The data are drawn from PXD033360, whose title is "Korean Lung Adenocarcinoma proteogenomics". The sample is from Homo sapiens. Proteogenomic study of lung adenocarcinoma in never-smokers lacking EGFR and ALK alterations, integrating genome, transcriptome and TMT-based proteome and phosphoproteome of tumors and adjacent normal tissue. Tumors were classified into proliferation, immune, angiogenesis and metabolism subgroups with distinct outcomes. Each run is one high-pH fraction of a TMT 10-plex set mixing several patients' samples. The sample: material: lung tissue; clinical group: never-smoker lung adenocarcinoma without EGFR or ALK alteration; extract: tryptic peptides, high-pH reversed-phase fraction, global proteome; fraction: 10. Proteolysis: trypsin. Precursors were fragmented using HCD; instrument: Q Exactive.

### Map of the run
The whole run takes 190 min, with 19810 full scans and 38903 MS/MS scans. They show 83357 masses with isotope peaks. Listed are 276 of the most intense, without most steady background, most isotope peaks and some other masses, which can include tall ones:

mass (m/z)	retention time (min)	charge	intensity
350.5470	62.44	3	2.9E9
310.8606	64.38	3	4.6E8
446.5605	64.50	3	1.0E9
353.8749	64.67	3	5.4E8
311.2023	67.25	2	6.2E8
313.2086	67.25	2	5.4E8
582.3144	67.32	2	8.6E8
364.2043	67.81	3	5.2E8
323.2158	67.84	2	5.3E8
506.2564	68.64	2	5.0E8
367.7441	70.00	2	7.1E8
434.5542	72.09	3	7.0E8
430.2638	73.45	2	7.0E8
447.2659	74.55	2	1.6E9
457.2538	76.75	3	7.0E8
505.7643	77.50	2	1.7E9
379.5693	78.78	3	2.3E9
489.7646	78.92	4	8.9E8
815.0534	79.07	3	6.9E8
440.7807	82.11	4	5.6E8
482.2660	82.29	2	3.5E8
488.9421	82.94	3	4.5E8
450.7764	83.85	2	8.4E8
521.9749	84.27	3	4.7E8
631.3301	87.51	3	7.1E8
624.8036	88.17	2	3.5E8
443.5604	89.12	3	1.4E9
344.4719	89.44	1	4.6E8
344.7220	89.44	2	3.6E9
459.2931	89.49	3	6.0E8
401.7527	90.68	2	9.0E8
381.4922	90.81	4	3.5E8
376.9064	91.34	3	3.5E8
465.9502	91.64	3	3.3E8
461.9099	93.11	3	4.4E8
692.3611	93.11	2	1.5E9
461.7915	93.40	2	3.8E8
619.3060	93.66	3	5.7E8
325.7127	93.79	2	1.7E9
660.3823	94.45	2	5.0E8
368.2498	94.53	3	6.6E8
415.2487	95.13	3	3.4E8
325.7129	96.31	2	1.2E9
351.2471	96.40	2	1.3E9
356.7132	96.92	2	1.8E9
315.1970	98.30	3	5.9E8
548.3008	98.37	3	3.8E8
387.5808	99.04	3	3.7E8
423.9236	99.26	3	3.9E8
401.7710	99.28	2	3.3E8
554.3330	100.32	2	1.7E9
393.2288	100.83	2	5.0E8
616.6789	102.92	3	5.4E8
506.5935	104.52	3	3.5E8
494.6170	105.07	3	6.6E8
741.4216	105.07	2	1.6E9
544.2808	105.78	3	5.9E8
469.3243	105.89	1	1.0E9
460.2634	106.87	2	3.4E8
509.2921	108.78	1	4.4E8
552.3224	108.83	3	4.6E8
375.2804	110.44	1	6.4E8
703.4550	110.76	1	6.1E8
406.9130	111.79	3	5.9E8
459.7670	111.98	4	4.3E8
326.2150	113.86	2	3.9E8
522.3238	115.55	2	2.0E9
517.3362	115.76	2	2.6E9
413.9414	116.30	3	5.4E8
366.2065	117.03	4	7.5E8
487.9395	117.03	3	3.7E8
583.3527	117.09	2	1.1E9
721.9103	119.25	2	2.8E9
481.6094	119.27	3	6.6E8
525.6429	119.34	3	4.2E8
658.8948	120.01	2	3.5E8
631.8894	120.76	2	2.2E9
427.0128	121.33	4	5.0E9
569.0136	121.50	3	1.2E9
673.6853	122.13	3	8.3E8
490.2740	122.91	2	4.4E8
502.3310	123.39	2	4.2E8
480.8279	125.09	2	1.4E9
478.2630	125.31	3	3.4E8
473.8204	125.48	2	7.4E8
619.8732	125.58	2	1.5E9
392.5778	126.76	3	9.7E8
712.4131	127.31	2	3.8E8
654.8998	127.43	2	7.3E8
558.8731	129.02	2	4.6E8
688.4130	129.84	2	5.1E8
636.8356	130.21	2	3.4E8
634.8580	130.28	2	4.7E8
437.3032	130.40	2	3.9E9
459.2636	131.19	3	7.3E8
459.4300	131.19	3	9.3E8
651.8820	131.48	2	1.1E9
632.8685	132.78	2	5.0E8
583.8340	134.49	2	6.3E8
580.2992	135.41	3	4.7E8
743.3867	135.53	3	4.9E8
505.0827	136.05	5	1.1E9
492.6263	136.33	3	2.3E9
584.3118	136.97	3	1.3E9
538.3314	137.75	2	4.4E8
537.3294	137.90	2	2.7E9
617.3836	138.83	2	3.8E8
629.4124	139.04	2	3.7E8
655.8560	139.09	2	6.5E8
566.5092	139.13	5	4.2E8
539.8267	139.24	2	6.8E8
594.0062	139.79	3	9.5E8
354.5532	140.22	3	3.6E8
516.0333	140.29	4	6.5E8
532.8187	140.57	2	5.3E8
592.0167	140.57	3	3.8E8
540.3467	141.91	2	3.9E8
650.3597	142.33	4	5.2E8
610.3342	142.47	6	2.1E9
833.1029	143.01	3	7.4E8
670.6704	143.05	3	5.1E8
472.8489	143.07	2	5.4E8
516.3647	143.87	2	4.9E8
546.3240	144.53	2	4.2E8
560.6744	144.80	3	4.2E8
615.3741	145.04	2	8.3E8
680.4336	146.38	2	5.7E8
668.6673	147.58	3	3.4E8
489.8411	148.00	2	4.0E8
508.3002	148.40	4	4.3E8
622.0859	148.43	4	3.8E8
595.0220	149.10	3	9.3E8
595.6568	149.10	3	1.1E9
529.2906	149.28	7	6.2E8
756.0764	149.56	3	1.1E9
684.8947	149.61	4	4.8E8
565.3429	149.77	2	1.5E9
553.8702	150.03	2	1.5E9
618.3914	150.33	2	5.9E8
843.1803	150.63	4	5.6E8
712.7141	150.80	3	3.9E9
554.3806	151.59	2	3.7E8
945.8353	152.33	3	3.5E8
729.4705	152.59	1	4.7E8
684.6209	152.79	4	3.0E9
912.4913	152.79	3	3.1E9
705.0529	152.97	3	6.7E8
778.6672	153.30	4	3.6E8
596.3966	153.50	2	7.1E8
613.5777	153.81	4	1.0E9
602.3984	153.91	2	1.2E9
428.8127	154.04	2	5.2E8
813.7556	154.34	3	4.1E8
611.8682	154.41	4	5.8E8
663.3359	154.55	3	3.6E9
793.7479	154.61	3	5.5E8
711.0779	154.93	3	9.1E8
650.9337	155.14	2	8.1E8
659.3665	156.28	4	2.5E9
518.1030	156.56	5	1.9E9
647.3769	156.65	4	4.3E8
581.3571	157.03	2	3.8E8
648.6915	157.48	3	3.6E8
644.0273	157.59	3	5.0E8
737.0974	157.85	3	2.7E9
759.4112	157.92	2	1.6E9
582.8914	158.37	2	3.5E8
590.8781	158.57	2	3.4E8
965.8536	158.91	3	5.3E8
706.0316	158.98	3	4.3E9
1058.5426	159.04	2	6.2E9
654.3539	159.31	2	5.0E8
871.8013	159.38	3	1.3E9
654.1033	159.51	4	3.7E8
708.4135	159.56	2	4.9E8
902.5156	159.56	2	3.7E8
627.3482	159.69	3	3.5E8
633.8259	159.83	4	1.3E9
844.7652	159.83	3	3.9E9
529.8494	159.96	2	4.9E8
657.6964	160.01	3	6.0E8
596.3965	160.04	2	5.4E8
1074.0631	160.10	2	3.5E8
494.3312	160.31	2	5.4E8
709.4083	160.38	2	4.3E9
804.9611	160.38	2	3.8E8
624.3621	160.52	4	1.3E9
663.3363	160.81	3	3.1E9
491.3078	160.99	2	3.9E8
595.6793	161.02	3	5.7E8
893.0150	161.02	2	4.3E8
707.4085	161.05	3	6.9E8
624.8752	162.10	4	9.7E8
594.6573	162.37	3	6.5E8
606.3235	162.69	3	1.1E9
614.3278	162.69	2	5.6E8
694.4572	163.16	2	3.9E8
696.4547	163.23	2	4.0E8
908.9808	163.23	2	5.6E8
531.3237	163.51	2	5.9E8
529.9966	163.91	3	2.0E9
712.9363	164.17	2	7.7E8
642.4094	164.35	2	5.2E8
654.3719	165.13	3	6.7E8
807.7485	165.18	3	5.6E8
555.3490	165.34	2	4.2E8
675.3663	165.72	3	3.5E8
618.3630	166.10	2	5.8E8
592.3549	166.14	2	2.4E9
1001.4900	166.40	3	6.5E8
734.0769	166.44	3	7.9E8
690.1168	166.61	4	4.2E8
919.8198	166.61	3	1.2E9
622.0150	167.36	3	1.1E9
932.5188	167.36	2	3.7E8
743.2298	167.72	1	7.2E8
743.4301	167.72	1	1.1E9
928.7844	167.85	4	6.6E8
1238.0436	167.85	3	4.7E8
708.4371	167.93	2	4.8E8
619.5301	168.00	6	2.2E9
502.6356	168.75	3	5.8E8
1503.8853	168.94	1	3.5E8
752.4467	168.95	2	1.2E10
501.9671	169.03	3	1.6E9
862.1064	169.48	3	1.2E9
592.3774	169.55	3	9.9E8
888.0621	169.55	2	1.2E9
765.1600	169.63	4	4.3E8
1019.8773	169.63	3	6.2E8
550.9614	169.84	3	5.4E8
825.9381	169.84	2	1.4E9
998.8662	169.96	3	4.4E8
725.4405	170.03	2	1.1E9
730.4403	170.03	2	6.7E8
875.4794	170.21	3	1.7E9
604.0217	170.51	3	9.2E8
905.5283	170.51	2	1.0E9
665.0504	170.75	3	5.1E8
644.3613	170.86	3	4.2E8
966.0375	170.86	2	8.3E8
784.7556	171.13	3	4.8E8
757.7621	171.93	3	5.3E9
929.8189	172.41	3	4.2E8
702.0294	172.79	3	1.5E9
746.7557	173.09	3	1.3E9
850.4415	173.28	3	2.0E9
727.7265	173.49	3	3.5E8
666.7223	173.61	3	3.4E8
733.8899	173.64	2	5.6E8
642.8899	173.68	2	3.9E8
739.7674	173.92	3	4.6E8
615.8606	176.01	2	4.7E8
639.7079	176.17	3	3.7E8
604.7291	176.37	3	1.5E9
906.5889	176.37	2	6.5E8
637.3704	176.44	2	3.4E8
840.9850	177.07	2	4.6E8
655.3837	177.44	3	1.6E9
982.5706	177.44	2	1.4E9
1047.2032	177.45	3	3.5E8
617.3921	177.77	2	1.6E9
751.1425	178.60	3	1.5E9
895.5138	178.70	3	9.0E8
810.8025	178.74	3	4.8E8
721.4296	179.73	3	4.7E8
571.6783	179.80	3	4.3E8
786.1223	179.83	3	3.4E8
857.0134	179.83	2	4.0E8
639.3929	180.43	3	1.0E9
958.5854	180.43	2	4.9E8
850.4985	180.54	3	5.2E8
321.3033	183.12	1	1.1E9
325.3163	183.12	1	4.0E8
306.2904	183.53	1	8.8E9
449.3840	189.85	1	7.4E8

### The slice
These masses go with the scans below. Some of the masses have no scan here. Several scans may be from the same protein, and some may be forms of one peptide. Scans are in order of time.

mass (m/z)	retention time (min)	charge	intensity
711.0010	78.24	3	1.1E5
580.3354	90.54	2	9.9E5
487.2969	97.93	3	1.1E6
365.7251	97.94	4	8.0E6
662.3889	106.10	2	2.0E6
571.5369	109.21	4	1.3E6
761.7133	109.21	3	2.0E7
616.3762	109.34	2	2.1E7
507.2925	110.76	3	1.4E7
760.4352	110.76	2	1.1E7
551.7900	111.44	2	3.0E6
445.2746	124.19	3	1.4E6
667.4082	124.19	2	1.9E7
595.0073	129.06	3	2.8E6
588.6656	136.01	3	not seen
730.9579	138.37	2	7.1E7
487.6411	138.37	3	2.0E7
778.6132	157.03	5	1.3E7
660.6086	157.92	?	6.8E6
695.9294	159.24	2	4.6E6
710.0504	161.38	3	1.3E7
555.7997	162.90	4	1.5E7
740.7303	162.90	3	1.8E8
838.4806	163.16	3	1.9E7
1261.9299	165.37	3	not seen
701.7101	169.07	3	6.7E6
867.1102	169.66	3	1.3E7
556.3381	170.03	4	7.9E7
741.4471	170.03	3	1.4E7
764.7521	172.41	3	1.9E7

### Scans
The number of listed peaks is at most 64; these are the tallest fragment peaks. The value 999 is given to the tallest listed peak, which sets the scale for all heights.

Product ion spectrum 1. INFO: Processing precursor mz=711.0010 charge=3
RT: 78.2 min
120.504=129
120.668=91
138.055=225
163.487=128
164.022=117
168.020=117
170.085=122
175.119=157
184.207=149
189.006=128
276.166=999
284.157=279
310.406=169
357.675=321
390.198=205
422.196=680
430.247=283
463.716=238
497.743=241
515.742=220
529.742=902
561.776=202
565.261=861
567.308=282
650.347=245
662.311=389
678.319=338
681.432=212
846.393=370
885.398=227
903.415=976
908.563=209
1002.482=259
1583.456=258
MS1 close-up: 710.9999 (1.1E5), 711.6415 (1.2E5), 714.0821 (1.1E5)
Likeliest peptide: (+229.16)-AEHM(+15.99)ETNAVGPSPSSDTR
Confidence: confident
Peaks accounted for: 175.119 [y1], 276.166 [y2], 284.157 [b3^2], 357.675 [b4^2], 422.196 [b5^2], 430.247 [b2], 463.716 [b6-18^2], 529.742 [b7^2], 565.261 [y5], 567.308 [b3], 650.347 [b4-64], 662.311 [y6], 846.393 [y8], 885.398 [y9-18], 903.415 [y9], 1002.482 [y10]

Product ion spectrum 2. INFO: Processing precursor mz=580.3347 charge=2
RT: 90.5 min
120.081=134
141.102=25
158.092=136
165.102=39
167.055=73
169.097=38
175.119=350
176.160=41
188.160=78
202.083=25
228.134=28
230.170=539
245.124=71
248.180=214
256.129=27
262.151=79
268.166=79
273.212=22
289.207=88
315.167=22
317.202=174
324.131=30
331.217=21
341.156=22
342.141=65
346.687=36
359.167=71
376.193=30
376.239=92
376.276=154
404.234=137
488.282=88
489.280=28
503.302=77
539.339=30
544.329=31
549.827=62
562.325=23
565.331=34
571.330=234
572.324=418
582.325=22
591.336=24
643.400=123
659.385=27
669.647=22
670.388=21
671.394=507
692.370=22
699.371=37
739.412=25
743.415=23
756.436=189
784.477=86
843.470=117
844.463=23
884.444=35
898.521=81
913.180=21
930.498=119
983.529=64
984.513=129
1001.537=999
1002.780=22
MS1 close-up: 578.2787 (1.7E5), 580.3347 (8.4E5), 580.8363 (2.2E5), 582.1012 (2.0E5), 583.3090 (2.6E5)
Likeliest peptide: (+229.16)-SSPAVINSR
Confidence: confident
Peaks accounted for: 141.102 [internal PA-28], 158.092 [y1-17], 169.097 [internal PA], 175.119 [y1], 202.083 [internal NS], 228.134 [internal IN], 230.170 [tag ion], 245.124 [y2-17], 256.129 [internal SPA], 262.151 [y2], 268.166 [internal PAV], 289.207 [a1], 315.167 [internal INS], 317.202 [b1], 359.167 [y3-17], 376.193 [y3], 376.239 [a2], 404.234 [b2], 489.280 [y4], 544.329 [a4], 571.330 [precursor-18^2], 572.324 [b4], 582.325 [internal PAVINS], 643.400 [a5], 659.385 [y6], 671.394 [b5], 739.412 [y7-17], 756.436 [y7], 784.477 [b6], 843.470 [y8], 898.521 [b7]

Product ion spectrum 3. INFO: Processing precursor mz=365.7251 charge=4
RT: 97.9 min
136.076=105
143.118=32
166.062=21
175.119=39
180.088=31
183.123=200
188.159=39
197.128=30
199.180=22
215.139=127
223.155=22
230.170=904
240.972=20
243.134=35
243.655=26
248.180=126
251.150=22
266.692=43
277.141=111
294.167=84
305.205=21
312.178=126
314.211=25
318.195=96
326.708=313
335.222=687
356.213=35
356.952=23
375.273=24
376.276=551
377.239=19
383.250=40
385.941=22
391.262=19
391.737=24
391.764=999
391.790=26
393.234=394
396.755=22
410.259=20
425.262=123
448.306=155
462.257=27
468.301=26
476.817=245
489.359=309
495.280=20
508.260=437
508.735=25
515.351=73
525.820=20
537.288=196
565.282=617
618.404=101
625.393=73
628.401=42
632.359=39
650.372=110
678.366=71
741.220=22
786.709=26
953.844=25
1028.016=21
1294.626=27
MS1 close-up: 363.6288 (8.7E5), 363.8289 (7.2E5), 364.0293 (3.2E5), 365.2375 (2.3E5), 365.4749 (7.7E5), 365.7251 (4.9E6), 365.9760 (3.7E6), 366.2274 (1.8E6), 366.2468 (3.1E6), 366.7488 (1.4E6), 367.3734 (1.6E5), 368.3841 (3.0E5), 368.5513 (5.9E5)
Likeliest peptide: (+229.16)-YN(+0.98)GLIHRK(+229.16)
Confidence: confident
Peaks accounted for: 136.076 [imm. Y], 223.155 [internal IH-28], 230.170 [tag ion], 251.150 [internal IH], 266.692 [y2^2], 294.167 [internal HR], 326.708 [y3-17^2], 335.222 [y3^2], 376.276 [y1], 383.250 [y4-17^2], 391.764 [y4^2], 393.234 [b1], 448.306 [y5^2], 468.301 [y6-17^2], 476.817 [y6^2], 508.260 [b2], 515.351 [y2-17], 525.820 [y7-17^2], 537.288 [a3], 565.282 [b3], 650.372 [a4], 678.366 [b4]

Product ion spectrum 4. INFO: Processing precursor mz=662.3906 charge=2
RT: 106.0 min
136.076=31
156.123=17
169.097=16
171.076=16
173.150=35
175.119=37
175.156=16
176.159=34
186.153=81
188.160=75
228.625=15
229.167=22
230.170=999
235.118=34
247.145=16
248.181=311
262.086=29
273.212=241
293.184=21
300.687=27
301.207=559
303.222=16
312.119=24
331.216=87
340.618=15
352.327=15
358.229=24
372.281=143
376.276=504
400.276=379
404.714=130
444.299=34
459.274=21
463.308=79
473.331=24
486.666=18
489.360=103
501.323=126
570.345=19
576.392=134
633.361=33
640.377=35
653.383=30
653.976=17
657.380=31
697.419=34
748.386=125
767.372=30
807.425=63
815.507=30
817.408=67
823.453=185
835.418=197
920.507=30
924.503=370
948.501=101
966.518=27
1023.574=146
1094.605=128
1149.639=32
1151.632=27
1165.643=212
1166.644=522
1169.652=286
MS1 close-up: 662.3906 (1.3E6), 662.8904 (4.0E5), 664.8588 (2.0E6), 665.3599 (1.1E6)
Likeliest peptide: (+229.16)-AVTC(+57.02)SSIK(+229.16)
Confidence: confident
Peaks accounted for: 230.170 [tag ion], 262.086 [internal TC(+57.02)], 273.212 [a1], 301.207 [b1], 372.281 [a2], 376.276 [y1], 400.276 [b2], 473.331 [a3], 489.360 [y2], 501.323 [b3], 576.392 [y3], 653.383 [precursor-18^2], 748.386 [b5], 807.425 [a6], 817.408 [b6-18], 823.453 [y5], 835.418 [b6], 920.507 [a7], 924.503 [y6], 948.501 [b7], 1023.574 [y7]

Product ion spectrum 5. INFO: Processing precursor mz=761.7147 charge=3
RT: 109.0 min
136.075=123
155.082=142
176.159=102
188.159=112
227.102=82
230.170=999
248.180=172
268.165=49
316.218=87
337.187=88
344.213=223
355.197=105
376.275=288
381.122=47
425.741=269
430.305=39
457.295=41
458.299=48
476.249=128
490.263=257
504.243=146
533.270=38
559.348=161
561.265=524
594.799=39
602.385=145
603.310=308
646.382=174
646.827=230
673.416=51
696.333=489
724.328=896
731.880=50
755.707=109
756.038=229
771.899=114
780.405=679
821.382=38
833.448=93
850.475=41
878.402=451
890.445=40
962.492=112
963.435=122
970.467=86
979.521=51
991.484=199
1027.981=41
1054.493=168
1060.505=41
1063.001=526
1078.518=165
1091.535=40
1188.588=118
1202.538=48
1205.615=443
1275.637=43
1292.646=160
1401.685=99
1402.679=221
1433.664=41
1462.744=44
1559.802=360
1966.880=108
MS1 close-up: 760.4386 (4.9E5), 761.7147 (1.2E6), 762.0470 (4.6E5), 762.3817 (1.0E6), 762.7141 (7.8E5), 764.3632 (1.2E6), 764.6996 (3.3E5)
Likeliest peptide: (+229.16)-NC(+57.02)GYPGISPEEC(+57.02)ASRK(+229.16)
Confidence: confident
Peaks accounted for: 136.075 [imm. Y], 155.082 [internal PG], 227.102 [internal PE], 230.170 [tag ion], 268.165 [internal PGI], 316.218 [a1], 344.213 [b1], 355.197 [internal PGIS], 376.275 [y1], 381.122 [internal C(+57.02)GY], 425.741 [y5^2], 476.249 [a2], 490.263 [y6^2], 504.243 [b2], 533.270 [a3], 561.265 [b3], 594.799 [y8-17^2], 602.385 [y3-17], 603.310 [y8^2], 646.827 [y9^2], 673.416 [y4-17], 696.333 [a4], 724.328 [b4], 731.880 [y11^2], 755.707 [precursor-18^3], 756.038 [precursor-17^3], 771.899 [y12-17^2], 780.405 [y12^2], 821.382 [b5], 833.448 [y5-17], 850.475 [y5], 878.402 [b6], 890.445 [y14^2], 962.492 [y6-17], 970.467 [y15^2], 979.521 [y6], 991.484 [b7], 1060.505 [b8-18], 1078.518 [b8], 1091.535 [y7-17], 1188.588 [y8-17], 1205.615 [y8], 1292.646 [y9], 1433.664 [b11], 1462.744 [y11], 1559.802 [y12]

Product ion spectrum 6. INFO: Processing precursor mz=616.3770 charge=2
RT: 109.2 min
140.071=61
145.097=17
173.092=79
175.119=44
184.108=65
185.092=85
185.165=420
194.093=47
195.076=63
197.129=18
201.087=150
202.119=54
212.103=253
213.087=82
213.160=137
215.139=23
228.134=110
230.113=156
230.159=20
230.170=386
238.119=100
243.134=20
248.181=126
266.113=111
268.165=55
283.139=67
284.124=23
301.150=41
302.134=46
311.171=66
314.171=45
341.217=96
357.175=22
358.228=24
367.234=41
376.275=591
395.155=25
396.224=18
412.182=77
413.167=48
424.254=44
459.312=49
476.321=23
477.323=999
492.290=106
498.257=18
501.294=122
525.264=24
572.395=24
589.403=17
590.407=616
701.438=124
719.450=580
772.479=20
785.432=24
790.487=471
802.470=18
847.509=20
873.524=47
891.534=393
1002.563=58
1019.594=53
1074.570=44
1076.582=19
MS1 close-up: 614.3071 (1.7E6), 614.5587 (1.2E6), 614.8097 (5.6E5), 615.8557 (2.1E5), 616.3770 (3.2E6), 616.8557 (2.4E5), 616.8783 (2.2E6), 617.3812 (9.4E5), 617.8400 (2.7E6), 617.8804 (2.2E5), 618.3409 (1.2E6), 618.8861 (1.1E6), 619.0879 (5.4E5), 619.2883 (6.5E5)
Likeliest peptide: LVQTAELTK(+229.16)
Confidence: confident
Peaks accounted for: 145.097 [internal TA-28], 173.092 [internal TA], 185.165 [a2], 197.129 [internal LT-18], 201.087 [internal AE], 202.119 [internal QT-28], 212.103 [internal QT-18], 213.160 [b2], 215.139 [internal LT], 228.134 [internal VQ], 230.113 [internal QT], 230.170 [tag ion], 243.134 [internal EL], 283.139 [internal QTA-18], 284.124 [internal TAE-18], 301.150 [internal QTA], 302.134 [internal TAE], 314.171 [internal AEL], 341.217 [b3], 376.275 [y1], 424.254 [b4-18], 459.312 [y2-18], 477.323 [y2], 501.294 [y7-18^2], 572.395 [y3-18], 590.407 [y3], 701.438 [y4-18], 719.450 [y4], 772.479 [y5-18], 790.487 [y5], 873.524 [y6-18], 891.534 [y6], 1002.563 [y7-17], 1019.594 [y7]

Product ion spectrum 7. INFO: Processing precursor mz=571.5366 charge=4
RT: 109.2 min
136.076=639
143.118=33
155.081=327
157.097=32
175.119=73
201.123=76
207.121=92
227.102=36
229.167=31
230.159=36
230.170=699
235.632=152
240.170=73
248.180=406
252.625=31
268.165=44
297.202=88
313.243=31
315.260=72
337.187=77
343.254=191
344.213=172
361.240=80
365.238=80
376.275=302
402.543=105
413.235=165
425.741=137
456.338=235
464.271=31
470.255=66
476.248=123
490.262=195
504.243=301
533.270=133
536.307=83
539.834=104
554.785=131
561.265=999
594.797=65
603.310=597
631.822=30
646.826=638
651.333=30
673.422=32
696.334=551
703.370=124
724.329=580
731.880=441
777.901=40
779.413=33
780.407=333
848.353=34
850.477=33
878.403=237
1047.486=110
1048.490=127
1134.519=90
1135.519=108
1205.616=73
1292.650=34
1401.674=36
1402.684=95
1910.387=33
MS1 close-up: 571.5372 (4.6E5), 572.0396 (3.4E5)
Same neutral mass as scan 5, at another charge and at about the same time. Recurring here: scan 5's y5^2, y6^2, y8, y8^2, y9, y9^2, y11^2 and y12^2.
Likeliest peptide: (+229.16)-NC(+57.02)GYPGISPEEC(+57.02)ASRK(+229.16)
Confidence: confident
Peaks accounted for: 136.076 [imm. Y], 155.081 [internal PG], 201.123 [internal IS], 227.102 [internal PE], 230.170 [tag ion], 268.165 [internal PGI], 344.213 [b1], 376.275 [y1], 402.543 [y8^3], 425.741 [y5^2], 476.248 [a2], 490.262 [y6^2], 504.243 [b2], 533.270 [a3], 554.785 [y7^2], 561.265 [b3], 594.797 [y8-17^2], 603.310 [y8^2], 646.826 [y9^2], 673.422 [y4-17], 696.334 [a4], 703.370 [y10^2], 724.329 [b4], 731.880 [y11^2], 780.407 [y12^2], 850.477 [y5], 878.403 [b6], 1205.616 [y8], 1292.650 [y9]

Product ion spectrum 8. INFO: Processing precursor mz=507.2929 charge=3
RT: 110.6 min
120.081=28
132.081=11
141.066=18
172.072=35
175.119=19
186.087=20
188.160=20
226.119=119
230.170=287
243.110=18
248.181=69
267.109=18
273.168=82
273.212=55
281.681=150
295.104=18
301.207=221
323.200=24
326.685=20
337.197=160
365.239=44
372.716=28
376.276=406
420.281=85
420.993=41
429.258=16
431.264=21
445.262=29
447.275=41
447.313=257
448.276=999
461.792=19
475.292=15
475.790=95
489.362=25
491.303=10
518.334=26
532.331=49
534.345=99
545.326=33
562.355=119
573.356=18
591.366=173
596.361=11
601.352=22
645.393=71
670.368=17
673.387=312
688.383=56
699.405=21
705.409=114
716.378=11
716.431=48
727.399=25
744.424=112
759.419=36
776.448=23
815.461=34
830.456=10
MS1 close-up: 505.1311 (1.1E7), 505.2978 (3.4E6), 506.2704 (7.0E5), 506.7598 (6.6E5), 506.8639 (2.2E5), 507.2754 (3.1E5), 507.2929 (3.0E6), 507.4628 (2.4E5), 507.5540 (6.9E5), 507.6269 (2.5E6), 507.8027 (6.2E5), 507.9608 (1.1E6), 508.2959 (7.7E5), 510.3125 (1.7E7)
Likeliest peptide: (+229.16)-AFPQAANGSAK(+229.16)
Confidence: confident
Peaks accounted for: 120.081 [imm. F], 172.072 [internal NG], 186.087 [internal AN], 226.119 [internal PQ], 230.170 [tag ion], 243.110 [internal ANG], 273.212 [a1], 301.207 [b1], 376.276 [y1], 420.281 [a2], 447.313 [y2], 448.276 [b2], 534.345 [y3], 545.326 [b3], 573.356 [y4-18], 591.366 [y4], 645.393 [a4], 673.387 [b4], 688.383 [y5-17], 705.409 [y5], 716.431 [a5], 727.399 [b5-17], 744.424 [b5], 759.419 [y6-17], 776.448 [y6], 815.461 [b6], 830.456 [y7-17]

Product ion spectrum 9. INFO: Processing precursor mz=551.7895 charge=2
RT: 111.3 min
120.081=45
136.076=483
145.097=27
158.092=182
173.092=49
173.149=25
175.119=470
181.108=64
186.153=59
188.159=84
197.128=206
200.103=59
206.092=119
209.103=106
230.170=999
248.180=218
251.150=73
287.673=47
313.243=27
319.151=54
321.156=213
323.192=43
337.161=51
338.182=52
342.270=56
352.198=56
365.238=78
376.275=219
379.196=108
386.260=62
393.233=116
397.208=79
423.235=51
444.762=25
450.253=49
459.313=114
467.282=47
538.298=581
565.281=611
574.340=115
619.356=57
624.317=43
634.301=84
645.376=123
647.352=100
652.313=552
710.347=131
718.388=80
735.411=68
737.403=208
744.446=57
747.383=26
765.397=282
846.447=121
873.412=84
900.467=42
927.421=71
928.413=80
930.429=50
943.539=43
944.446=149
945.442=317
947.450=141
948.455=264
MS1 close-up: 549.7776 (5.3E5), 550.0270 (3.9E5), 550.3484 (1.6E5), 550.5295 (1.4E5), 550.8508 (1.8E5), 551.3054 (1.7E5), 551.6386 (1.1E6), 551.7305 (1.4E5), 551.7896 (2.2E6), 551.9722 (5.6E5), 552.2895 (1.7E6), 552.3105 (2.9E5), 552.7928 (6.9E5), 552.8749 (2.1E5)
Likeliest peptide: (+229.16)-YGDSLYR
Confidence: confident
Peaks accounted for: 136.076 [imm. Y], 158.092 [y1-17], 175.119 [y1], 230.170 [tag ion], 321.156 [y2-17], 338.182 [y2], 365.238 [a1], 393.233 [b1], 450.253 [b2], 538.298 [y4], 565.281 [b3], 624.317 [a4], 634.301 [b4-18], 652.313 [b4], 710.347 [y6], 737.403 [a5], 747.383 [b5-18], 765.397 [b5]

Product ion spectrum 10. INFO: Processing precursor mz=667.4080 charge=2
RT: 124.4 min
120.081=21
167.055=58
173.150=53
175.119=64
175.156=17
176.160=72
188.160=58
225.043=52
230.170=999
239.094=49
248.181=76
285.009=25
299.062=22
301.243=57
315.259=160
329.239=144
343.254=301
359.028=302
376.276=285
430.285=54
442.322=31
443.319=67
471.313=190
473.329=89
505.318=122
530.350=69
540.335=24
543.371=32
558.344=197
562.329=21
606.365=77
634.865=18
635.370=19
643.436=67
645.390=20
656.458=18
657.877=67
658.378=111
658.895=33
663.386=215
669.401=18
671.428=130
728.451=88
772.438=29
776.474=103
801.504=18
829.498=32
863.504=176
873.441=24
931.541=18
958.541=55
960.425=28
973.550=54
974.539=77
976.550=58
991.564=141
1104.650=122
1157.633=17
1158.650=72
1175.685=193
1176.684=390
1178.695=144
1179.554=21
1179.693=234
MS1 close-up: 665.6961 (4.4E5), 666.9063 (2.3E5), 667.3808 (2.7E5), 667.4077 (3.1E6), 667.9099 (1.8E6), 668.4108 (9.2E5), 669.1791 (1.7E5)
Likeliest peptide: (+229.16)-LQSLGTEK(+229.16)
Confidence: confident
Peaks accounted for: 230.170 [tag ion], 315.259 [a1], 343.254 [b1], 376.276 [y1], 443.319 [a2], 471.313 [b2], 505.318 [y2], 530.350 [a3], 540.335 [b3-18], 558.344 [b3], 606.365 [y3], 643.436 [a4], 658.895 [precursor-17^2], 663.386 [y4], 671.428 [b4], 728.451 [b5], 776.474 [y5], 801.504 [a6], 829.498 [b6], 863.504 [y6], 958.541 [b7], 973.550 [y7-18], 974.539 [y7-17], 991.564 [y7]

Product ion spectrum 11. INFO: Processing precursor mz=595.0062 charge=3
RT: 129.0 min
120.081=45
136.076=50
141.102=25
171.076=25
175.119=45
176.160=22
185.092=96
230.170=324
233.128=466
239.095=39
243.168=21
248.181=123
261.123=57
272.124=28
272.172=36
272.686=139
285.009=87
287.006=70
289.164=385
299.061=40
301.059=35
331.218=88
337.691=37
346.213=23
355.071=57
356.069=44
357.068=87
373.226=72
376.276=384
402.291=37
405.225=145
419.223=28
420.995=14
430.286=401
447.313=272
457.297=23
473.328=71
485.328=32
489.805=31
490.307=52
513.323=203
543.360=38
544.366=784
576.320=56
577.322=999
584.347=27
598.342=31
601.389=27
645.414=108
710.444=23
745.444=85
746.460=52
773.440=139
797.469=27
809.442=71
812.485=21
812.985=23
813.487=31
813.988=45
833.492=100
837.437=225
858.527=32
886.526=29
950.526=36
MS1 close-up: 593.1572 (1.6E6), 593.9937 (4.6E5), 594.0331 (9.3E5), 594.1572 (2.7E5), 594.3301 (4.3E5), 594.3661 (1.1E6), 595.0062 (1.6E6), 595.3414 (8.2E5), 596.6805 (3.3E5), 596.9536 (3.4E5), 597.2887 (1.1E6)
Likeliest peptide: (+229.16)-TVM(+15.99)PYISTTPAK(+229.16)
Confidence: confident
Peaks accounted for: 136.076 [imm. Y], 230.170 [tag ion], 233.128 [internal PY-28], 261.123 [internal PY], 272.686 [y3^2], 331.218 [b1], 376.276 [y1], 402.291 [a2], 430.286 [b2], 447.313 [y2], 513.323 [b3-64], 544.366 [y3], 577.322 [b3], 645.414 [y4], 746.460 [y5], 773.440 [b5-64], 809.442 [a5], 833.492 [y6], 837.437 [b5], 886.526 [b6-64], 950.526 [b6]

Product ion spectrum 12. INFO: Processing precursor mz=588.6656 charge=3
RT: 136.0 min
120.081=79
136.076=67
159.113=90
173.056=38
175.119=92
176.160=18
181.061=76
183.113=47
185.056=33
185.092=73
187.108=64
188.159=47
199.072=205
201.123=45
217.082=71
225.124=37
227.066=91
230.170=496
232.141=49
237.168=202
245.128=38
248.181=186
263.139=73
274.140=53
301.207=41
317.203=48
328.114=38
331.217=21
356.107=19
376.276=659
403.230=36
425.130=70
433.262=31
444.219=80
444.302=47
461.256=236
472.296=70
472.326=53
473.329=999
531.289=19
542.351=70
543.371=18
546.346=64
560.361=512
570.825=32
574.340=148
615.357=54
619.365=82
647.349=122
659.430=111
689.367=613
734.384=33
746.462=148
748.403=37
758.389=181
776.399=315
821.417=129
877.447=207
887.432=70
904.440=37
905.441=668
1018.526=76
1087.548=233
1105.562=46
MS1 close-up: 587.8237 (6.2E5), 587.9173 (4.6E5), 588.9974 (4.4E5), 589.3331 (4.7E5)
Likeliest peptide: (+229.16)-SGSLDSELSVSPK(+229.16)
Confidence: confident
Peaks accounted for: 159.113 [internal SV-28], 183.113 [internal SL-18], 185.092 [internal SP], 187.108 [internal SV], 199.072 [internal SE-18], 201.123 [internal SL], 217.082 [internal SE], 230.170 [tag ion], 237.168 [y2^2], 274.140 [internal SVS], 317.203 [b1], 376.276 [y1], 433.262 [a3], 461.256 [b3], 473.329 [y2], 542.351 [y3-18], 546.346 [a4], 560.361 [y3], 574.340 [b4], 659.430 [y4], 689.367 [b5], 746.462 [y5], 748.403 [a6], 758.389 [b6-18], 776.399 [b6], 877.447 [a7], 887.432 [b7-18], 905.441 [b7], 1018.526 [b8], 1087.548 [b9-18], 1105.562 [b9]

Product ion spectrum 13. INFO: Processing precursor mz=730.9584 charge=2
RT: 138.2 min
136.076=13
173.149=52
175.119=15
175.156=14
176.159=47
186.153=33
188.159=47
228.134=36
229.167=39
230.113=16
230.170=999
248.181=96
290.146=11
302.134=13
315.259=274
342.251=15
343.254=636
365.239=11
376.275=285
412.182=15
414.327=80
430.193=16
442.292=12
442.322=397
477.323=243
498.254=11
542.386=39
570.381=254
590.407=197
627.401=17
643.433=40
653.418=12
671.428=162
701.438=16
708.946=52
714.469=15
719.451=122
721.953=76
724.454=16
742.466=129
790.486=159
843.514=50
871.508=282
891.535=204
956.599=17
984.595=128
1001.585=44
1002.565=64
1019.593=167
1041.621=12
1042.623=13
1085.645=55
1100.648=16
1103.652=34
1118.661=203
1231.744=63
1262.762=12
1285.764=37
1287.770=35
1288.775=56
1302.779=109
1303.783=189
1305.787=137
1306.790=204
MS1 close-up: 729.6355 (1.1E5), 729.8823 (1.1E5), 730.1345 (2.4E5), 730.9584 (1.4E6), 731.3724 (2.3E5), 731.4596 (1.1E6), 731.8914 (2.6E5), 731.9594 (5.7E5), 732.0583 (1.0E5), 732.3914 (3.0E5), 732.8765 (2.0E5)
Compared with scan 6, the neutral mass is about 229.16 Da heavier. Recurring here: that scan's y1, y2, y3, y4, y5, y6 and y7. Shifted by that mass: that scan's b2 to 442.322, b3 to 570.381.
Likeliest peptide: (+229.16)-LVQTAELTK(+229.16)
Confidence: confident
Peaks accounted for: 228.134 [internal VQ], 230.113 [internal QT], 230.170 [tag ion], 302.134 [internal TAE], 315.259 [a1], 343.254 [b1], 376.275 [y1], 414.327 [a2], 430.193 [internal QTAE], 442.322 [b2], 477.323 [y2], 542.386 [a3], 570.381 [b3], 590.407 [y3], 643.433 [a4], 653.418 [b4-18], 671.428 [b4], 701.438 [y4-18], 714.469 [a5], 719.451 [y4], 721.953 [precursor-18^2], 724.454 [b5-18], 742.466 [b5], 790.486 [y5], 843.514 [a6], 871.508 [b6], 891.535 [y6], 956.599 [a7], 984.595 [b7], 1001.585 [y7-18], 1002.565 [y7-17], 1019.593 [y7], 1085.645 [b8], 1100.648 [y8-18], 1118.661 [y8]

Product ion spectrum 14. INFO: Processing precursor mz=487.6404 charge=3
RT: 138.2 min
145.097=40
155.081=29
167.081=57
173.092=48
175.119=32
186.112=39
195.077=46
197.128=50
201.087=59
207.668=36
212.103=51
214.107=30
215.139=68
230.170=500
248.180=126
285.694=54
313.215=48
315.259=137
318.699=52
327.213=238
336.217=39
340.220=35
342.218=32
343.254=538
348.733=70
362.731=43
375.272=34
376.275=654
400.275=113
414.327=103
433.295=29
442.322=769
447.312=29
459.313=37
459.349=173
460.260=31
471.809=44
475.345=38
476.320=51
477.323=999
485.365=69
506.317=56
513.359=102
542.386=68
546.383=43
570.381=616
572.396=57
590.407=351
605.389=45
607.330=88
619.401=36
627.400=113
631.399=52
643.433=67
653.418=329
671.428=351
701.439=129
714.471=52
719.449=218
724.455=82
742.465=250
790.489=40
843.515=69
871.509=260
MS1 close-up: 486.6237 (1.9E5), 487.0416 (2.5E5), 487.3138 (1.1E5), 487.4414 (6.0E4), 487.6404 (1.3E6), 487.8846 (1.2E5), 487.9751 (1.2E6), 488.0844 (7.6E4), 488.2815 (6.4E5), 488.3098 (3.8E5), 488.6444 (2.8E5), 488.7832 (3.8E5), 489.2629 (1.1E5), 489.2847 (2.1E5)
Same neutral mass as scan 13, in a different charge state and at about the same time. Shared peaks include scan 13's b4, b5, b6, y1, y2, y3, y4 and y5.
Likeliest peptide: (+229.16)-LVQTAELTK(+229.16)
Confidence: confident
Peaks accounted for: 145.097 [internal TA-28], 155.081 [internal TA-18], 173.092 [internal TA], 197.128 [internal LT-18], 201.087 [internal AE], 215.139 [internal LT], 230.170 [tag ion], 315.259 [a1], 343.254 [b1], 376.275 [y1], 414.327 [a2], 442.322 [b2], 459.313 [y2-18], 477.323 [y2], 542.386 [a3], 570.381 [b3], 572.396 [y3-18], 590.407 [y3], 643.433 [a4], 653.418 [b4-18], 671.428 [b4], 701.439 [y4-18], 714.471 [a5], 719.449 [y4], 724.455 [b5-18], 742.465 [b5], 790.489 [y5], 843.515 [a6], 871.509 [b6]

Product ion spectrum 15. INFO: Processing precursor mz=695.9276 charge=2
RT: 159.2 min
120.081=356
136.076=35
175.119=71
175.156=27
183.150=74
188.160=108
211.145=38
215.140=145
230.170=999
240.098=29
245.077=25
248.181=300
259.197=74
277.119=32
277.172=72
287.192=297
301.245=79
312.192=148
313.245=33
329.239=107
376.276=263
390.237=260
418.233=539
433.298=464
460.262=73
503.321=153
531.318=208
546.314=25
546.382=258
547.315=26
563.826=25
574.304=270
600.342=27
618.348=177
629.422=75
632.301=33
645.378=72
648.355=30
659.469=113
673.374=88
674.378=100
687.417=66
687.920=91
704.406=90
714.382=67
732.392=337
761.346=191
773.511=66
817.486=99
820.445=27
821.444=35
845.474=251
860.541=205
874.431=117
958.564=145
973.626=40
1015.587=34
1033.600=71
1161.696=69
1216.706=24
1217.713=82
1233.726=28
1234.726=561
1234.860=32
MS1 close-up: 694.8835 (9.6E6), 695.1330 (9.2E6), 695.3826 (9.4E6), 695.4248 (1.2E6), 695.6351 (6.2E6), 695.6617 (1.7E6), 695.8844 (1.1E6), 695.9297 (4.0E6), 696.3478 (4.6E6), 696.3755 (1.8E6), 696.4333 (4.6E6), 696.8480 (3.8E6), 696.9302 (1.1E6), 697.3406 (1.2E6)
Likeliest peptide: (+229.16)-GMISNLLGK(+229.16)
Confidence: confident
Peaks accounted for: 230.170 [tag ion], 259.197 [a1], 287.192 [b1], 376.276 [y1], 390.237 [a2], 418.233 [b2], 433.298 [y2], 503.321 [a3], 531.318 [b3], 546.382 [y3], 600.342 [b4-18], 618.348 [b4], 659.469 [y4], 687.417 [precursor-17^2], 687.920 [precursor-17^2 13C], 714.382 [b5-18], 732.392 [b5], 773.511 [y5], 817.486 [a6], 845.474 [b6], 860.541 [y6], 958.564 [b7], 973.626 [y7], 1015.587 [b8]

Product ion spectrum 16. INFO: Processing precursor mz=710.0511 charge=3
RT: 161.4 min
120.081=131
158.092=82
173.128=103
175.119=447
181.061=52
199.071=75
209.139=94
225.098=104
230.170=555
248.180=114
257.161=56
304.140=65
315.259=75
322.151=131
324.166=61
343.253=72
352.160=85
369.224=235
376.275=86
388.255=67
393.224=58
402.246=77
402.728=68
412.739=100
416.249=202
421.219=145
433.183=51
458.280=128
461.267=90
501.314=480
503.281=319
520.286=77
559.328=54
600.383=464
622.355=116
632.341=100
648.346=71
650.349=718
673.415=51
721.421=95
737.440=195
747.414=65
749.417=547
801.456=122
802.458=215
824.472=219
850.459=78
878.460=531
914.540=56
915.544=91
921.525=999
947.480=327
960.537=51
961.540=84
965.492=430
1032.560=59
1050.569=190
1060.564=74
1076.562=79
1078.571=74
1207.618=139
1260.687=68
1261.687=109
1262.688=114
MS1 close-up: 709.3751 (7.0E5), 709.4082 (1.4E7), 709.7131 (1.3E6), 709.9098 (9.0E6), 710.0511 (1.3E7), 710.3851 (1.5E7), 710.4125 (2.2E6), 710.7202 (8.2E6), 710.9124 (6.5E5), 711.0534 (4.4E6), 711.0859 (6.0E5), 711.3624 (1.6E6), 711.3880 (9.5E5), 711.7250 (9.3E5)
Likeliest peptide: (+229.16)-WSFVESLEPSHVVQVR
Confidence: confident
Peaks accounted for: 120.081 [imm. F], 158.092 [y1-17], 175.119 [y1], 225.098 [internal SH], 230.170 [tag ion], 257.161 [y2-17], 304.140 [internal PSH-18], 322.151 [internal PSH], 324.166 [internal SHV], 369.224 [y6^2], 388.255 [a1], 402.246 [y3], 412.739 [y7^2], 416.249 [b1], 421.219 [internal PSHV], 461.267 [y8^2], 501.314 [y4], 503.281 [b2], 520.286 [internal PSHVV], 600.383 [y5], 622.355 [a3], 632.341 [b3-18], 648.346 [internal PSHVVQ], 650.349 [b3], 721.421 [a4], 737.440 [y6], 749.417 [b4], 824.472 [y7], 878.460 [b5], 921.525 [y8], 947.480 [b6-18], 965.492 [b6], 1032.560 [y9-18], 1050.569 [y9], 1060.564 [b7-18], 1078.571 [b7], 1207.618 [b8]
Probable co-eluting peptide: (+229.16)-IDTIEIITDR (2+), giving 458.280 [b2], 559.328 [b3], 801.456 [b5], 914.540 [b6], 960.537 [y8]

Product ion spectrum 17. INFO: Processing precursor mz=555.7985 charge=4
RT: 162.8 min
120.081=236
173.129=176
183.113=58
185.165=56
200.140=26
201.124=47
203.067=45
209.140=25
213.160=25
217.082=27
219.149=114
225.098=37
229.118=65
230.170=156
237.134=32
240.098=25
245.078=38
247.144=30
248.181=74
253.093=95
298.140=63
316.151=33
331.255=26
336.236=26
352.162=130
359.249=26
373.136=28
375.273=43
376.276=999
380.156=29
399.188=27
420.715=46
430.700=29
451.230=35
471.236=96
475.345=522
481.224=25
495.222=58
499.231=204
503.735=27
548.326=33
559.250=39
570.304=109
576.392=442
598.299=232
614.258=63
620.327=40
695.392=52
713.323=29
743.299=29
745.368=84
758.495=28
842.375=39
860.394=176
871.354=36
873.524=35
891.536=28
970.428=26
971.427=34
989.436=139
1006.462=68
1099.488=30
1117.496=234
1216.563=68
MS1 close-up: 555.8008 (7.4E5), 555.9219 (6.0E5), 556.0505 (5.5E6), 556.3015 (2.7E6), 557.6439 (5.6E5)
Likeliest peptide: FVDHVFDEQVIDSLTVK(+229.16)
Confidence: confident
Peaks accounted for: 120.081 [imm. F], 173.129 [internal SL-28], 183.113 [internal SL-18], 185.165 [internal VI-28], 201.124 [internal SL], 203.067 [internal DS], 209.140 [internal HV-28], 213.160 [internal VI], 217.082 [internal DE-28], 219.149 [a2], 225.098 [internal DH-28], 229.118 [internal ID], 230.170 [tag ion], 237.134 [internal HV], 245.078 [internal DE], 247.144 [b2], 253.093 [internal DH], 298.140 [internal IDS-18], 316.151 [internal IDS], 336.236 [y4-18^2], 352.162 [internal VDH], 359.249 [y1-17], 373.136 [internal DEQ], 376.276 [y1], 430.700 [b7^2], 451.230 [internal VDHV], 471.236 [a4], 475.345 [y2], 481.224 [b4-18], 495.222 [b8^2], 499.231 [b4], 559.250 [b9^2], 570.304 [a5], 576.392 [y3], 598.299 [b5], 745.368 [b6], 758.495 [y5-18], 860.394 [b7], 873.524 [y6-18], 891.536 [y6], 971.427 [b8-18], 989.436 [b8], 1099.488 [b9-18], 1117.496 [b9], 1216.563 [b10]

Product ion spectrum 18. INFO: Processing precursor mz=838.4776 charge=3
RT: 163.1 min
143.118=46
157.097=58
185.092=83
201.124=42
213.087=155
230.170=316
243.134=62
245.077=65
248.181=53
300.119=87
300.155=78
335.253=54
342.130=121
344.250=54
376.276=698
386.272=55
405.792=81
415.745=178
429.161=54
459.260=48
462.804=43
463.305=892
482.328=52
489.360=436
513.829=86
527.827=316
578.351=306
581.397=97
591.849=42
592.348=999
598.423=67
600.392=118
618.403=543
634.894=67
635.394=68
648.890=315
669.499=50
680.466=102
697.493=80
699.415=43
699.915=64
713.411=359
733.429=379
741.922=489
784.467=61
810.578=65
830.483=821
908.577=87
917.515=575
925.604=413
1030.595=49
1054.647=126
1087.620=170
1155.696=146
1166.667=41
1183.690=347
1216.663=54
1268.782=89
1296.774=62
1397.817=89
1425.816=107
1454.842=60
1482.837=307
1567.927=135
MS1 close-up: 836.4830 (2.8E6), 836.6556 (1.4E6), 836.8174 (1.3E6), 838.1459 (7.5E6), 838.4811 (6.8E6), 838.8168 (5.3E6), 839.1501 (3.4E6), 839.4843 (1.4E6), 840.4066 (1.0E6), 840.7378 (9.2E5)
Likeliest peptide: (+229.16)-RLVVLDEELEGISPDELK(+229.16) as its M+1 isotope
Confidence: confident
Peaks accounted for: 157.097 [internal SP-28], 185.092 [internal SP], 201.124 [internal IS], 213.087 [internal PD], 230.170 [tag ion], 243.134 [internal EL], 245.077 [internal DE], 300.119 [internal SPD], 300.155 [internal LEG], 342.130 [internal PDE], 376.276 [y1], 386.272 [b1], 405.792 [b5^2], 415.745 [y5^2], 429.161 [internal SPDE], 459.260 [y6^2], 463.305 [b6^2], 482.328 [b2-17], 489.360 [y2], 527.827 [b7^2], 581.397 [b3-17], 592.348 [b8^2], 598.423 [b3], 600.392 [y3-18], 618.403 [y3], 648.890 [b9^2], 669.499 [a4], 680.466 [b4-17], 697.493 [b4], 713.411 [b10^2], 733.429 [y4], 741.922 [b11^2], 810.578 [b5], 830.483 [y5], 908.577 [b6-17], 917.515 [y6], 925.604 [b6], 1030.595 [y7], 1054.647 [b7], 1087.620 [y8], 1155.696 [a8], 1166.667 [b8-17], 1183.690 [b8], 1216.663 [y9], 1268.782 [a9], 1296.774 [b9], 1397.817 [a10], 1425.816 [b10], 1454.842 [a11], 1482.837 [b11]

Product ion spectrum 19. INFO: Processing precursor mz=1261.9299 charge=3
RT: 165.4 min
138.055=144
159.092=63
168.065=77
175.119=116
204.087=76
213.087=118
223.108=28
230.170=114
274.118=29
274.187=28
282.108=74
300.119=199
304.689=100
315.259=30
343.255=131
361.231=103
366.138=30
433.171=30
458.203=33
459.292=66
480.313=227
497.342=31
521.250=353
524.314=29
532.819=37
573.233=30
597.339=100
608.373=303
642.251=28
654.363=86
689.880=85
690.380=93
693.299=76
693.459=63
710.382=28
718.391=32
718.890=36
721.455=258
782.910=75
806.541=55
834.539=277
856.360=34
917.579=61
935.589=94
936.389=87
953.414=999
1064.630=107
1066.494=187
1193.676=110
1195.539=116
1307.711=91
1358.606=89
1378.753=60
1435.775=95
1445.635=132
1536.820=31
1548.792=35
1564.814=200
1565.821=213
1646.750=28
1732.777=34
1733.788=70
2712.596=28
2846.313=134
Likeliest peptide: (+229.16)-LHQLLTEENAGEPDSWSSLSYEIPYGDC(+57.02)SVR as its M+2 isotope
Confidence: confident
Peaks accounted for: 159.092 [imm. W], 175.119 [y1], 213.087 [internal PD], 230.170 [tag ion], 274.118 [internal SW], 274.187 [y2], 282.108 [internal PDS-18], 300.119 [internal PDS], 304.689 [b3^2], 315.259 [a1], 343.255 [b1], 361.231 [b4^2], 433.171 [internal PYGD], 459.292 [b6-18^2], 480.313 [b2], 521.250 [y4], 532.819 [b7^2], 573.233 [internal PDSWS], 597.339 [b8^2], 608.373 [b3], 654.363 [b9^2], 689.880 [b10^2], 690.380 [b10^2 13C], 693.299 [y6], 693.459 [a4], 718.391 [b11^2], 718.890 [b11^2 13C], 721.455 [b4], 782.910 [b12^2], 806.541 [a5], 834.539 [b5], 856.360 [y7], 917.579 [b6-18], 935.589 [b6], 936.389 [y8-17], 953.414 [y8], 1064.630 [b7], 1066.494 [y9], 1193.676 [b8], 1195.539 [y10], 1307.711 [b9], 1358.606 [y11], 1378.753 [b10], 1435.775 [b11], 1445.635 [y12], 1536.820 [a12], 1564.814 [b12], 1565.821 [b12 13C], 1732.777 [y15], 1733.788 [y15 13C]

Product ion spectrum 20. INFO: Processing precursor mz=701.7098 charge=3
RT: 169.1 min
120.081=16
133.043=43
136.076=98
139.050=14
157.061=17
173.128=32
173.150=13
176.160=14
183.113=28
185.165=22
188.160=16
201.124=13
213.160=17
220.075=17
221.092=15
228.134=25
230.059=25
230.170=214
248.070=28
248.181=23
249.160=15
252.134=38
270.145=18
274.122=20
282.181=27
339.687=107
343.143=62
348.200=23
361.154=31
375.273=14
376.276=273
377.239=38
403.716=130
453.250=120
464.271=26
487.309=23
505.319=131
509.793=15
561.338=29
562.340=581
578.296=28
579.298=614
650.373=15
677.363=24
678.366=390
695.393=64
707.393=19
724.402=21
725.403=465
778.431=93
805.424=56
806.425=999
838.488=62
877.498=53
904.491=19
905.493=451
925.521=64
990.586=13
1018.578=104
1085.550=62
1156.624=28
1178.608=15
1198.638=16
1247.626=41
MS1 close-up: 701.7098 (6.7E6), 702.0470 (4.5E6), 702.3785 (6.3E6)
Likeliest peptide: (+229.16)-FSDVQVLC(+57.02)SLYGEK(+229.16)
Confidence: confident
Peaks accounted for: 120.081 [imm. F], 133.043 [imm. C(cam)], 136.076 [imm. Y], 173.128 [internal SL-28], 183.113 [internal SL-18], 185.165 [internal VL-28], 201.124 [internal SL], 213.160 [internal VL], 220.075 [internal C(+57.02)S-28], 221.092 [internal YG], 228.134 [internal VQ], 230.059 [internal C(+57.02)S-18], 230.170 [tag ion], 248.070 [internal C(+57.02)S], 274.122 [internal LC(+57.02)], 343.143 [internal LC(+57.02)S-18], 361.154 [internal LC(+57.02)S], 376.276 [y1], 377.239 [b1], 464.271 [b2], 487.309 [y2-18], 505.319 [y2], 562.340 [y3], 579.298 [b3], 650.373 [a4], 678.366 [b4], 707.393 [y4-18], 725.403 [y4], 778.431 [a5], 806.425 [b5], 838.488 [y5], 877.498 [a6], 905.493 [b6], 925.521 [y6], 990.586 [a7], 1018.578 [b7], 1085.550 [y7], 1178.608 [b8], 1198.638 [y8], 1247.626 [b9-18]

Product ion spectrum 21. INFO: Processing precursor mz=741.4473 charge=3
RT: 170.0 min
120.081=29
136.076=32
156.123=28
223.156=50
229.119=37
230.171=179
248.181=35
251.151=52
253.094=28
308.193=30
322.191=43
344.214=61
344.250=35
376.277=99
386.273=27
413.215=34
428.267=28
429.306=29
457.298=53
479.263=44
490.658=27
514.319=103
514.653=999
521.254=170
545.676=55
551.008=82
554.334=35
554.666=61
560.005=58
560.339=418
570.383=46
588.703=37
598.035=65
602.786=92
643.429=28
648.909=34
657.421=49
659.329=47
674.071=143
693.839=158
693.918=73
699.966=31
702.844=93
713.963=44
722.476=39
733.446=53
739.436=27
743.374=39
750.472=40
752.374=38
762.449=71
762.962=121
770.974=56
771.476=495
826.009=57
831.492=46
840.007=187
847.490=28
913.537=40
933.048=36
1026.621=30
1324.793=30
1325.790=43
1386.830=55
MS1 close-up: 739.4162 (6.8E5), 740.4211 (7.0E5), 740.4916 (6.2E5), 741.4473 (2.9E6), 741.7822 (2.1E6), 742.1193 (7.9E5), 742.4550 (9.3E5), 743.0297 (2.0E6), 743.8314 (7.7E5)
Likeliest peptide: (+229.16)-RQELVTK(+229.16)IDHILDAL
Confidence: confident
Peaks accounted for: 230.171 [tag ion], 322.191 [b3^2], 386.273 [b1], 428.267 [b5^2], 479.263 [internal IDHI], 648.909 [b7-17^2], 657.421 [b7^2], 713.963 [b8^2], 739.436 [b4-17], 762.962 [b9-17^2], 771.476 [b9^2], 831.492 [b10-17^2], 840.007 [b10^2]
Probable co-eluting peptide: (+229.16)-NILYNFLK(+229.16) (2+), giving 376.277 [y1], 457.298 [b2], 570.383 [b3], 733.446 [b4], 750.472 [y4], 847.490 [b5], 913.537 [y5], 1026.621 [y6]

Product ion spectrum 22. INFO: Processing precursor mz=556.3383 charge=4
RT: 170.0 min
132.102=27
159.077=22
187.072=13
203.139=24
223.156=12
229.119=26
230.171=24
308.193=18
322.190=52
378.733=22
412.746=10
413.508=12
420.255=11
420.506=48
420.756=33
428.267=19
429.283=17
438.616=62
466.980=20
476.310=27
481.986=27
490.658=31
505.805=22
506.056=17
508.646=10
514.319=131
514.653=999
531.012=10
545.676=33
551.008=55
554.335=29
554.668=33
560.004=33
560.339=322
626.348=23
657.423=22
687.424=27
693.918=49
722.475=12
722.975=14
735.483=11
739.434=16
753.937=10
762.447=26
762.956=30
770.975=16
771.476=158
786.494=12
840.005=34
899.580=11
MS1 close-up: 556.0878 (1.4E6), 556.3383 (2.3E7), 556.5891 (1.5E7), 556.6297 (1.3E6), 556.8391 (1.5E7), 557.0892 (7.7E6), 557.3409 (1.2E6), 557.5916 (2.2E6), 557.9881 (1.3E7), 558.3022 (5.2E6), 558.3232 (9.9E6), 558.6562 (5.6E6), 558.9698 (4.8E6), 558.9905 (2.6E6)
The same neutral mass as scan 21, in a different charge state and at about the same time. Recurring here: that scan's b3^2, b5^2, b7^2, b9^2 and b10^2.
Likeliest peptide: (+229.16)-RQELVTK(+229.16)IDHILDAL
Confidence: confident
Peaks accounted for: 132.102 [y1], 159.077 [internal DA-28], 187.072 [internal DA], 203.139 [y2], 229.119 [internal ID], 230.171 [tag ion], 322.190 [b3^2], 378.733 [b4^2], 428.267 [b5^2], 438.616 [b7^3], 476.310 [b8^3], 514.653 [b9^3], 560.339 [b10^3], 626.348 [b3-17], 657.423 [b7^2], 687.424 [internal TK(+229.16)ID], 739.434 [b4-17], 762.956 [b9-17^2], 771.476 [b9^2], 840.005 [b10^2]

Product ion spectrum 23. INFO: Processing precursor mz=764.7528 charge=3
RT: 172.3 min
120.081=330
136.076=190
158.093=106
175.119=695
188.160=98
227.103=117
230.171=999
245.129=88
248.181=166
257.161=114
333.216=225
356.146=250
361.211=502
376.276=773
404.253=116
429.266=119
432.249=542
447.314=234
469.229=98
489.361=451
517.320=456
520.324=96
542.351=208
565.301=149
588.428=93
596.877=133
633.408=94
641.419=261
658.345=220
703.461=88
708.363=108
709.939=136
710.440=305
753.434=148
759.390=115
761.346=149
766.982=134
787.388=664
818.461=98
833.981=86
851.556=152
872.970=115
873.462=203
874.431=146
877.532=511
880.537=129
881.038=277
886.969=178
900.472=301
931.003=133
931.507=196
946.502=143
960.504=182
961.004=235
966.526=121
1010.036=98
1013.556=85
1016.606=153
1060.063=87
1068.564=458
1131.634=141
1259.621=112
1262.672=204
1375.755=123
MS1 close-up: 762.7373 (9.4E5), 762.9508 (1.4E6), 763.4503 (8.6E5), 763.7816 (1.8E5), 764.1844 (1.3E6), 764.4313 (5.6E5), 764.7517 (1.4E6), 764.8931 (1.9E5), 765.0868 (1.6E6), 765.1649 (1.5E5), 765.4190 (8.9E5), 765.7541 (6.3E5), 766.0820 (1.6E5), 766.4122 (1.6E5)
Likeliest peptide: (+229.16)-MAPEEIIMDRPFLFVVR
Confidence: confident
Peaks accounted for: 120.081 [imm. F], 158.093 [y1-17], 175.119 [y1], 227.103 [internal PE], 230.171 [tag ion], 245.129 [internal PF], 257.161 [y2-17], 333.216 [a1], 356.146 [internal PEE], 361.211 [b1], 404.253 [a2], 432.249 [b2], 469.229 [internal PEEI], 517.320 [y8^2], 520.324 [y4], 633.408 [y5], 658.345 [b4], 708.363 [b10^2], 753.434 [y12^2], 759.390 [a5], 787.388 [b5], 877.532 [y7], 886.969 [b13^2], 900.472 [b6], 931.003 [y15^2], 931.507 [y15^2 13C], 960.504 [b14^2], 961.004 [b14^2 13C], 966.526 [y16^2], 1010.036 [b15^2], 1013.556 [b7], 1016.606 [y8-17], 1131.634 [y9-17], 1259.621 [b9], 1262.672 [y10-17], 1375.755 [y11-17]

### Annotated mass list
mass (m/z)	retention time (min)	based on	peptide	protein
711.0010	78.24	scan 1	(+229.16)-AEHM(+15.99)ETNAVGPSPSSDTR	MPRIP
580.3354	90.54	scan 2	(+229.16)-SSPAVINSR	PRSS2
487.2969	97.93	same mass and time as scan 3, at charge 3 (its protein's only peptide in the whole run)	(+229.16)-YN(+0.98)GLIHRK(+229.16)	RPL28 (rests on one peptide)
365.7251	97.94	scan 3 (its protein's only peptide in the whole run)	(+229.16)-YN(+0.98)GLIHRK(+229.16)	RPL28 (rests on one peptide)
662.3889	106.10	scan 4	(+229.16)-AVTC(+57.02)SSIK(+229.16)	AKAP13
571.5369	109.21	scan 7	(+229.16)-NC(+57.02)GYPGISPEEC(+57.02)ASRK(+229.16)	TFF2
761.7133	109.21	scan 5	(+229.16)-NC(+57.02)GYPGISPEEC(+57.02)ASRK(+229.16)	TFF2
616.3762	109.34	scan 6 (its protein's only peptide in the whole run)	LVQTAELTK(+229.16)	GMFB (or a close relative) (rests on one peptide)
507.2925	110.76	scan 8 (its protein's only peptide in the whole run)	(+229.16)-AFPQAANGSAK(+229.16)	LYPLA2 (rests on one peptide)
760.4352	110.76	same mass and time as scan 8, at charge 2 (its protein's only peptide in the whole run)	(+229.16)-AFPQAANGSAK(+229.16)	LYPLA2 (rests on one peptide)
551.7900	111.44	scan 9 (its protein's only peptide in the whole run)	(+229.16)-YGDSLYR	GTPBP4 (rests on one peptide)
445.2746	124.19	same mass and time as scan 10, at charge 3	(+229.16)-LQSLGTEK(+229.16)	EVPL
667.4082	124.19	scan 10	(+229.16)-LQSLGTEK(+229.16)	EVPL
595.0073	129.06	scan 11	(+229.16)-TVM(+15.99)PYISTTPAK(+229.16)	ITGB1
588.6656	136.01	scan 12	(+229.16)-SGSLDSELSVSPK(+229.16)	AKAP13
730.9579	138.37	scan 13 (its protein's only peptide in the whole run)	(+229.16)-LVQTAELTK(+229.16)	GMFB (or a close relative) (rests on one peptide)
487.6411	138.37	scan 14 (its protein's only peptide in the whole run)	(+229.16)-LVQTAELTK(+229.16)	GMFB (or a close relative) (rests on one peptide)
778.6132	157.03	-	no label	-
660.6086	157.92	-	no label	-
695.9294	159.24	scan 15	(+229.16)-GMISNLLGK(+229.16)	SERPINE1
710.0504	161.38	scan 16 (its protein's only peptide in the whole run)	(+229.16)-WSFVESLEPSHVVQVR	MRPL45 (rests on one peptide)
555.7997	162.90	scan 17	FVDHVFDEQVIDSLTVK(+229.16)	RPN1
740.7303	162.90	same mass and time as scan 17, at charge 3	FVDHVFDEQVIDSLTVK(+229.16)	RPN1
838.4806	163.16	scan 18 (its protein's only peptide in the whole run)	(+229.16)-RLVVLDEELEGISPDELK(+229.16) as its M+1 isotope	GMFB (rests on one peptide)
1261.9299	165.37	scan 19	(+229.16)-LHQLLTEENAGEPDSWSSLSYEIPYGDC(+57.02)SVR as its M+2 isotope	AKAP13
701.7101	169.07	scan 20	(+229.16)-FSDVQVLC(+57.02)SLYGEK(+229.16)	EVPL
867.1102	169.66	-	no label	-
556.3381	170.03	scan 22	(+229.16)-RQELVTK(+229.16)IDHILDAL	RPN1
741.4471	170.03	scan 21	(+229.16)-RQELVTK(+229.16)IDHILDAL	RPN1
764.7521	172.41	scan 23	(+229.16)-MAPEEIIMDRPFLFVVR	SERPINE1

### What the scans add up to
- Scans 4, 12 and 19: 3 peptides of A-kinase anchor protein 13 (AKAP13, Q12802). These scans cover residues 215-245, 931-938 and 2718-2730 of its 2813 residues.
- Scans 6, 13, 14 and 18: 2 peptides of Glia maturation factor beta (GMFB, P60983). These scans cover residues 41-58 and 111-119 of its 142 residues. 1 of the peptides could also come from a close relative.
- Scans 10 and 20: 2 peptides of Envoplakin (EVPL, Q92817). These scans cover residues 576-583 and 617-630 of its 2033 residues.
- Scans 15 and 23: 2 peptides of Plasminogen activator inhibitor 1 (SERPINE1, P05121). These scans cover residues 169-177 and 370-386 of its 402 residues.
- Scans 17, 21 and 22: 2 peptides of Dolichyl-diphosphooligosaccharide--protein glycosyltransferase subunit 1 (RPN1, P04843). These scans cover residues 355-371 and 593-607 of its 607 residues.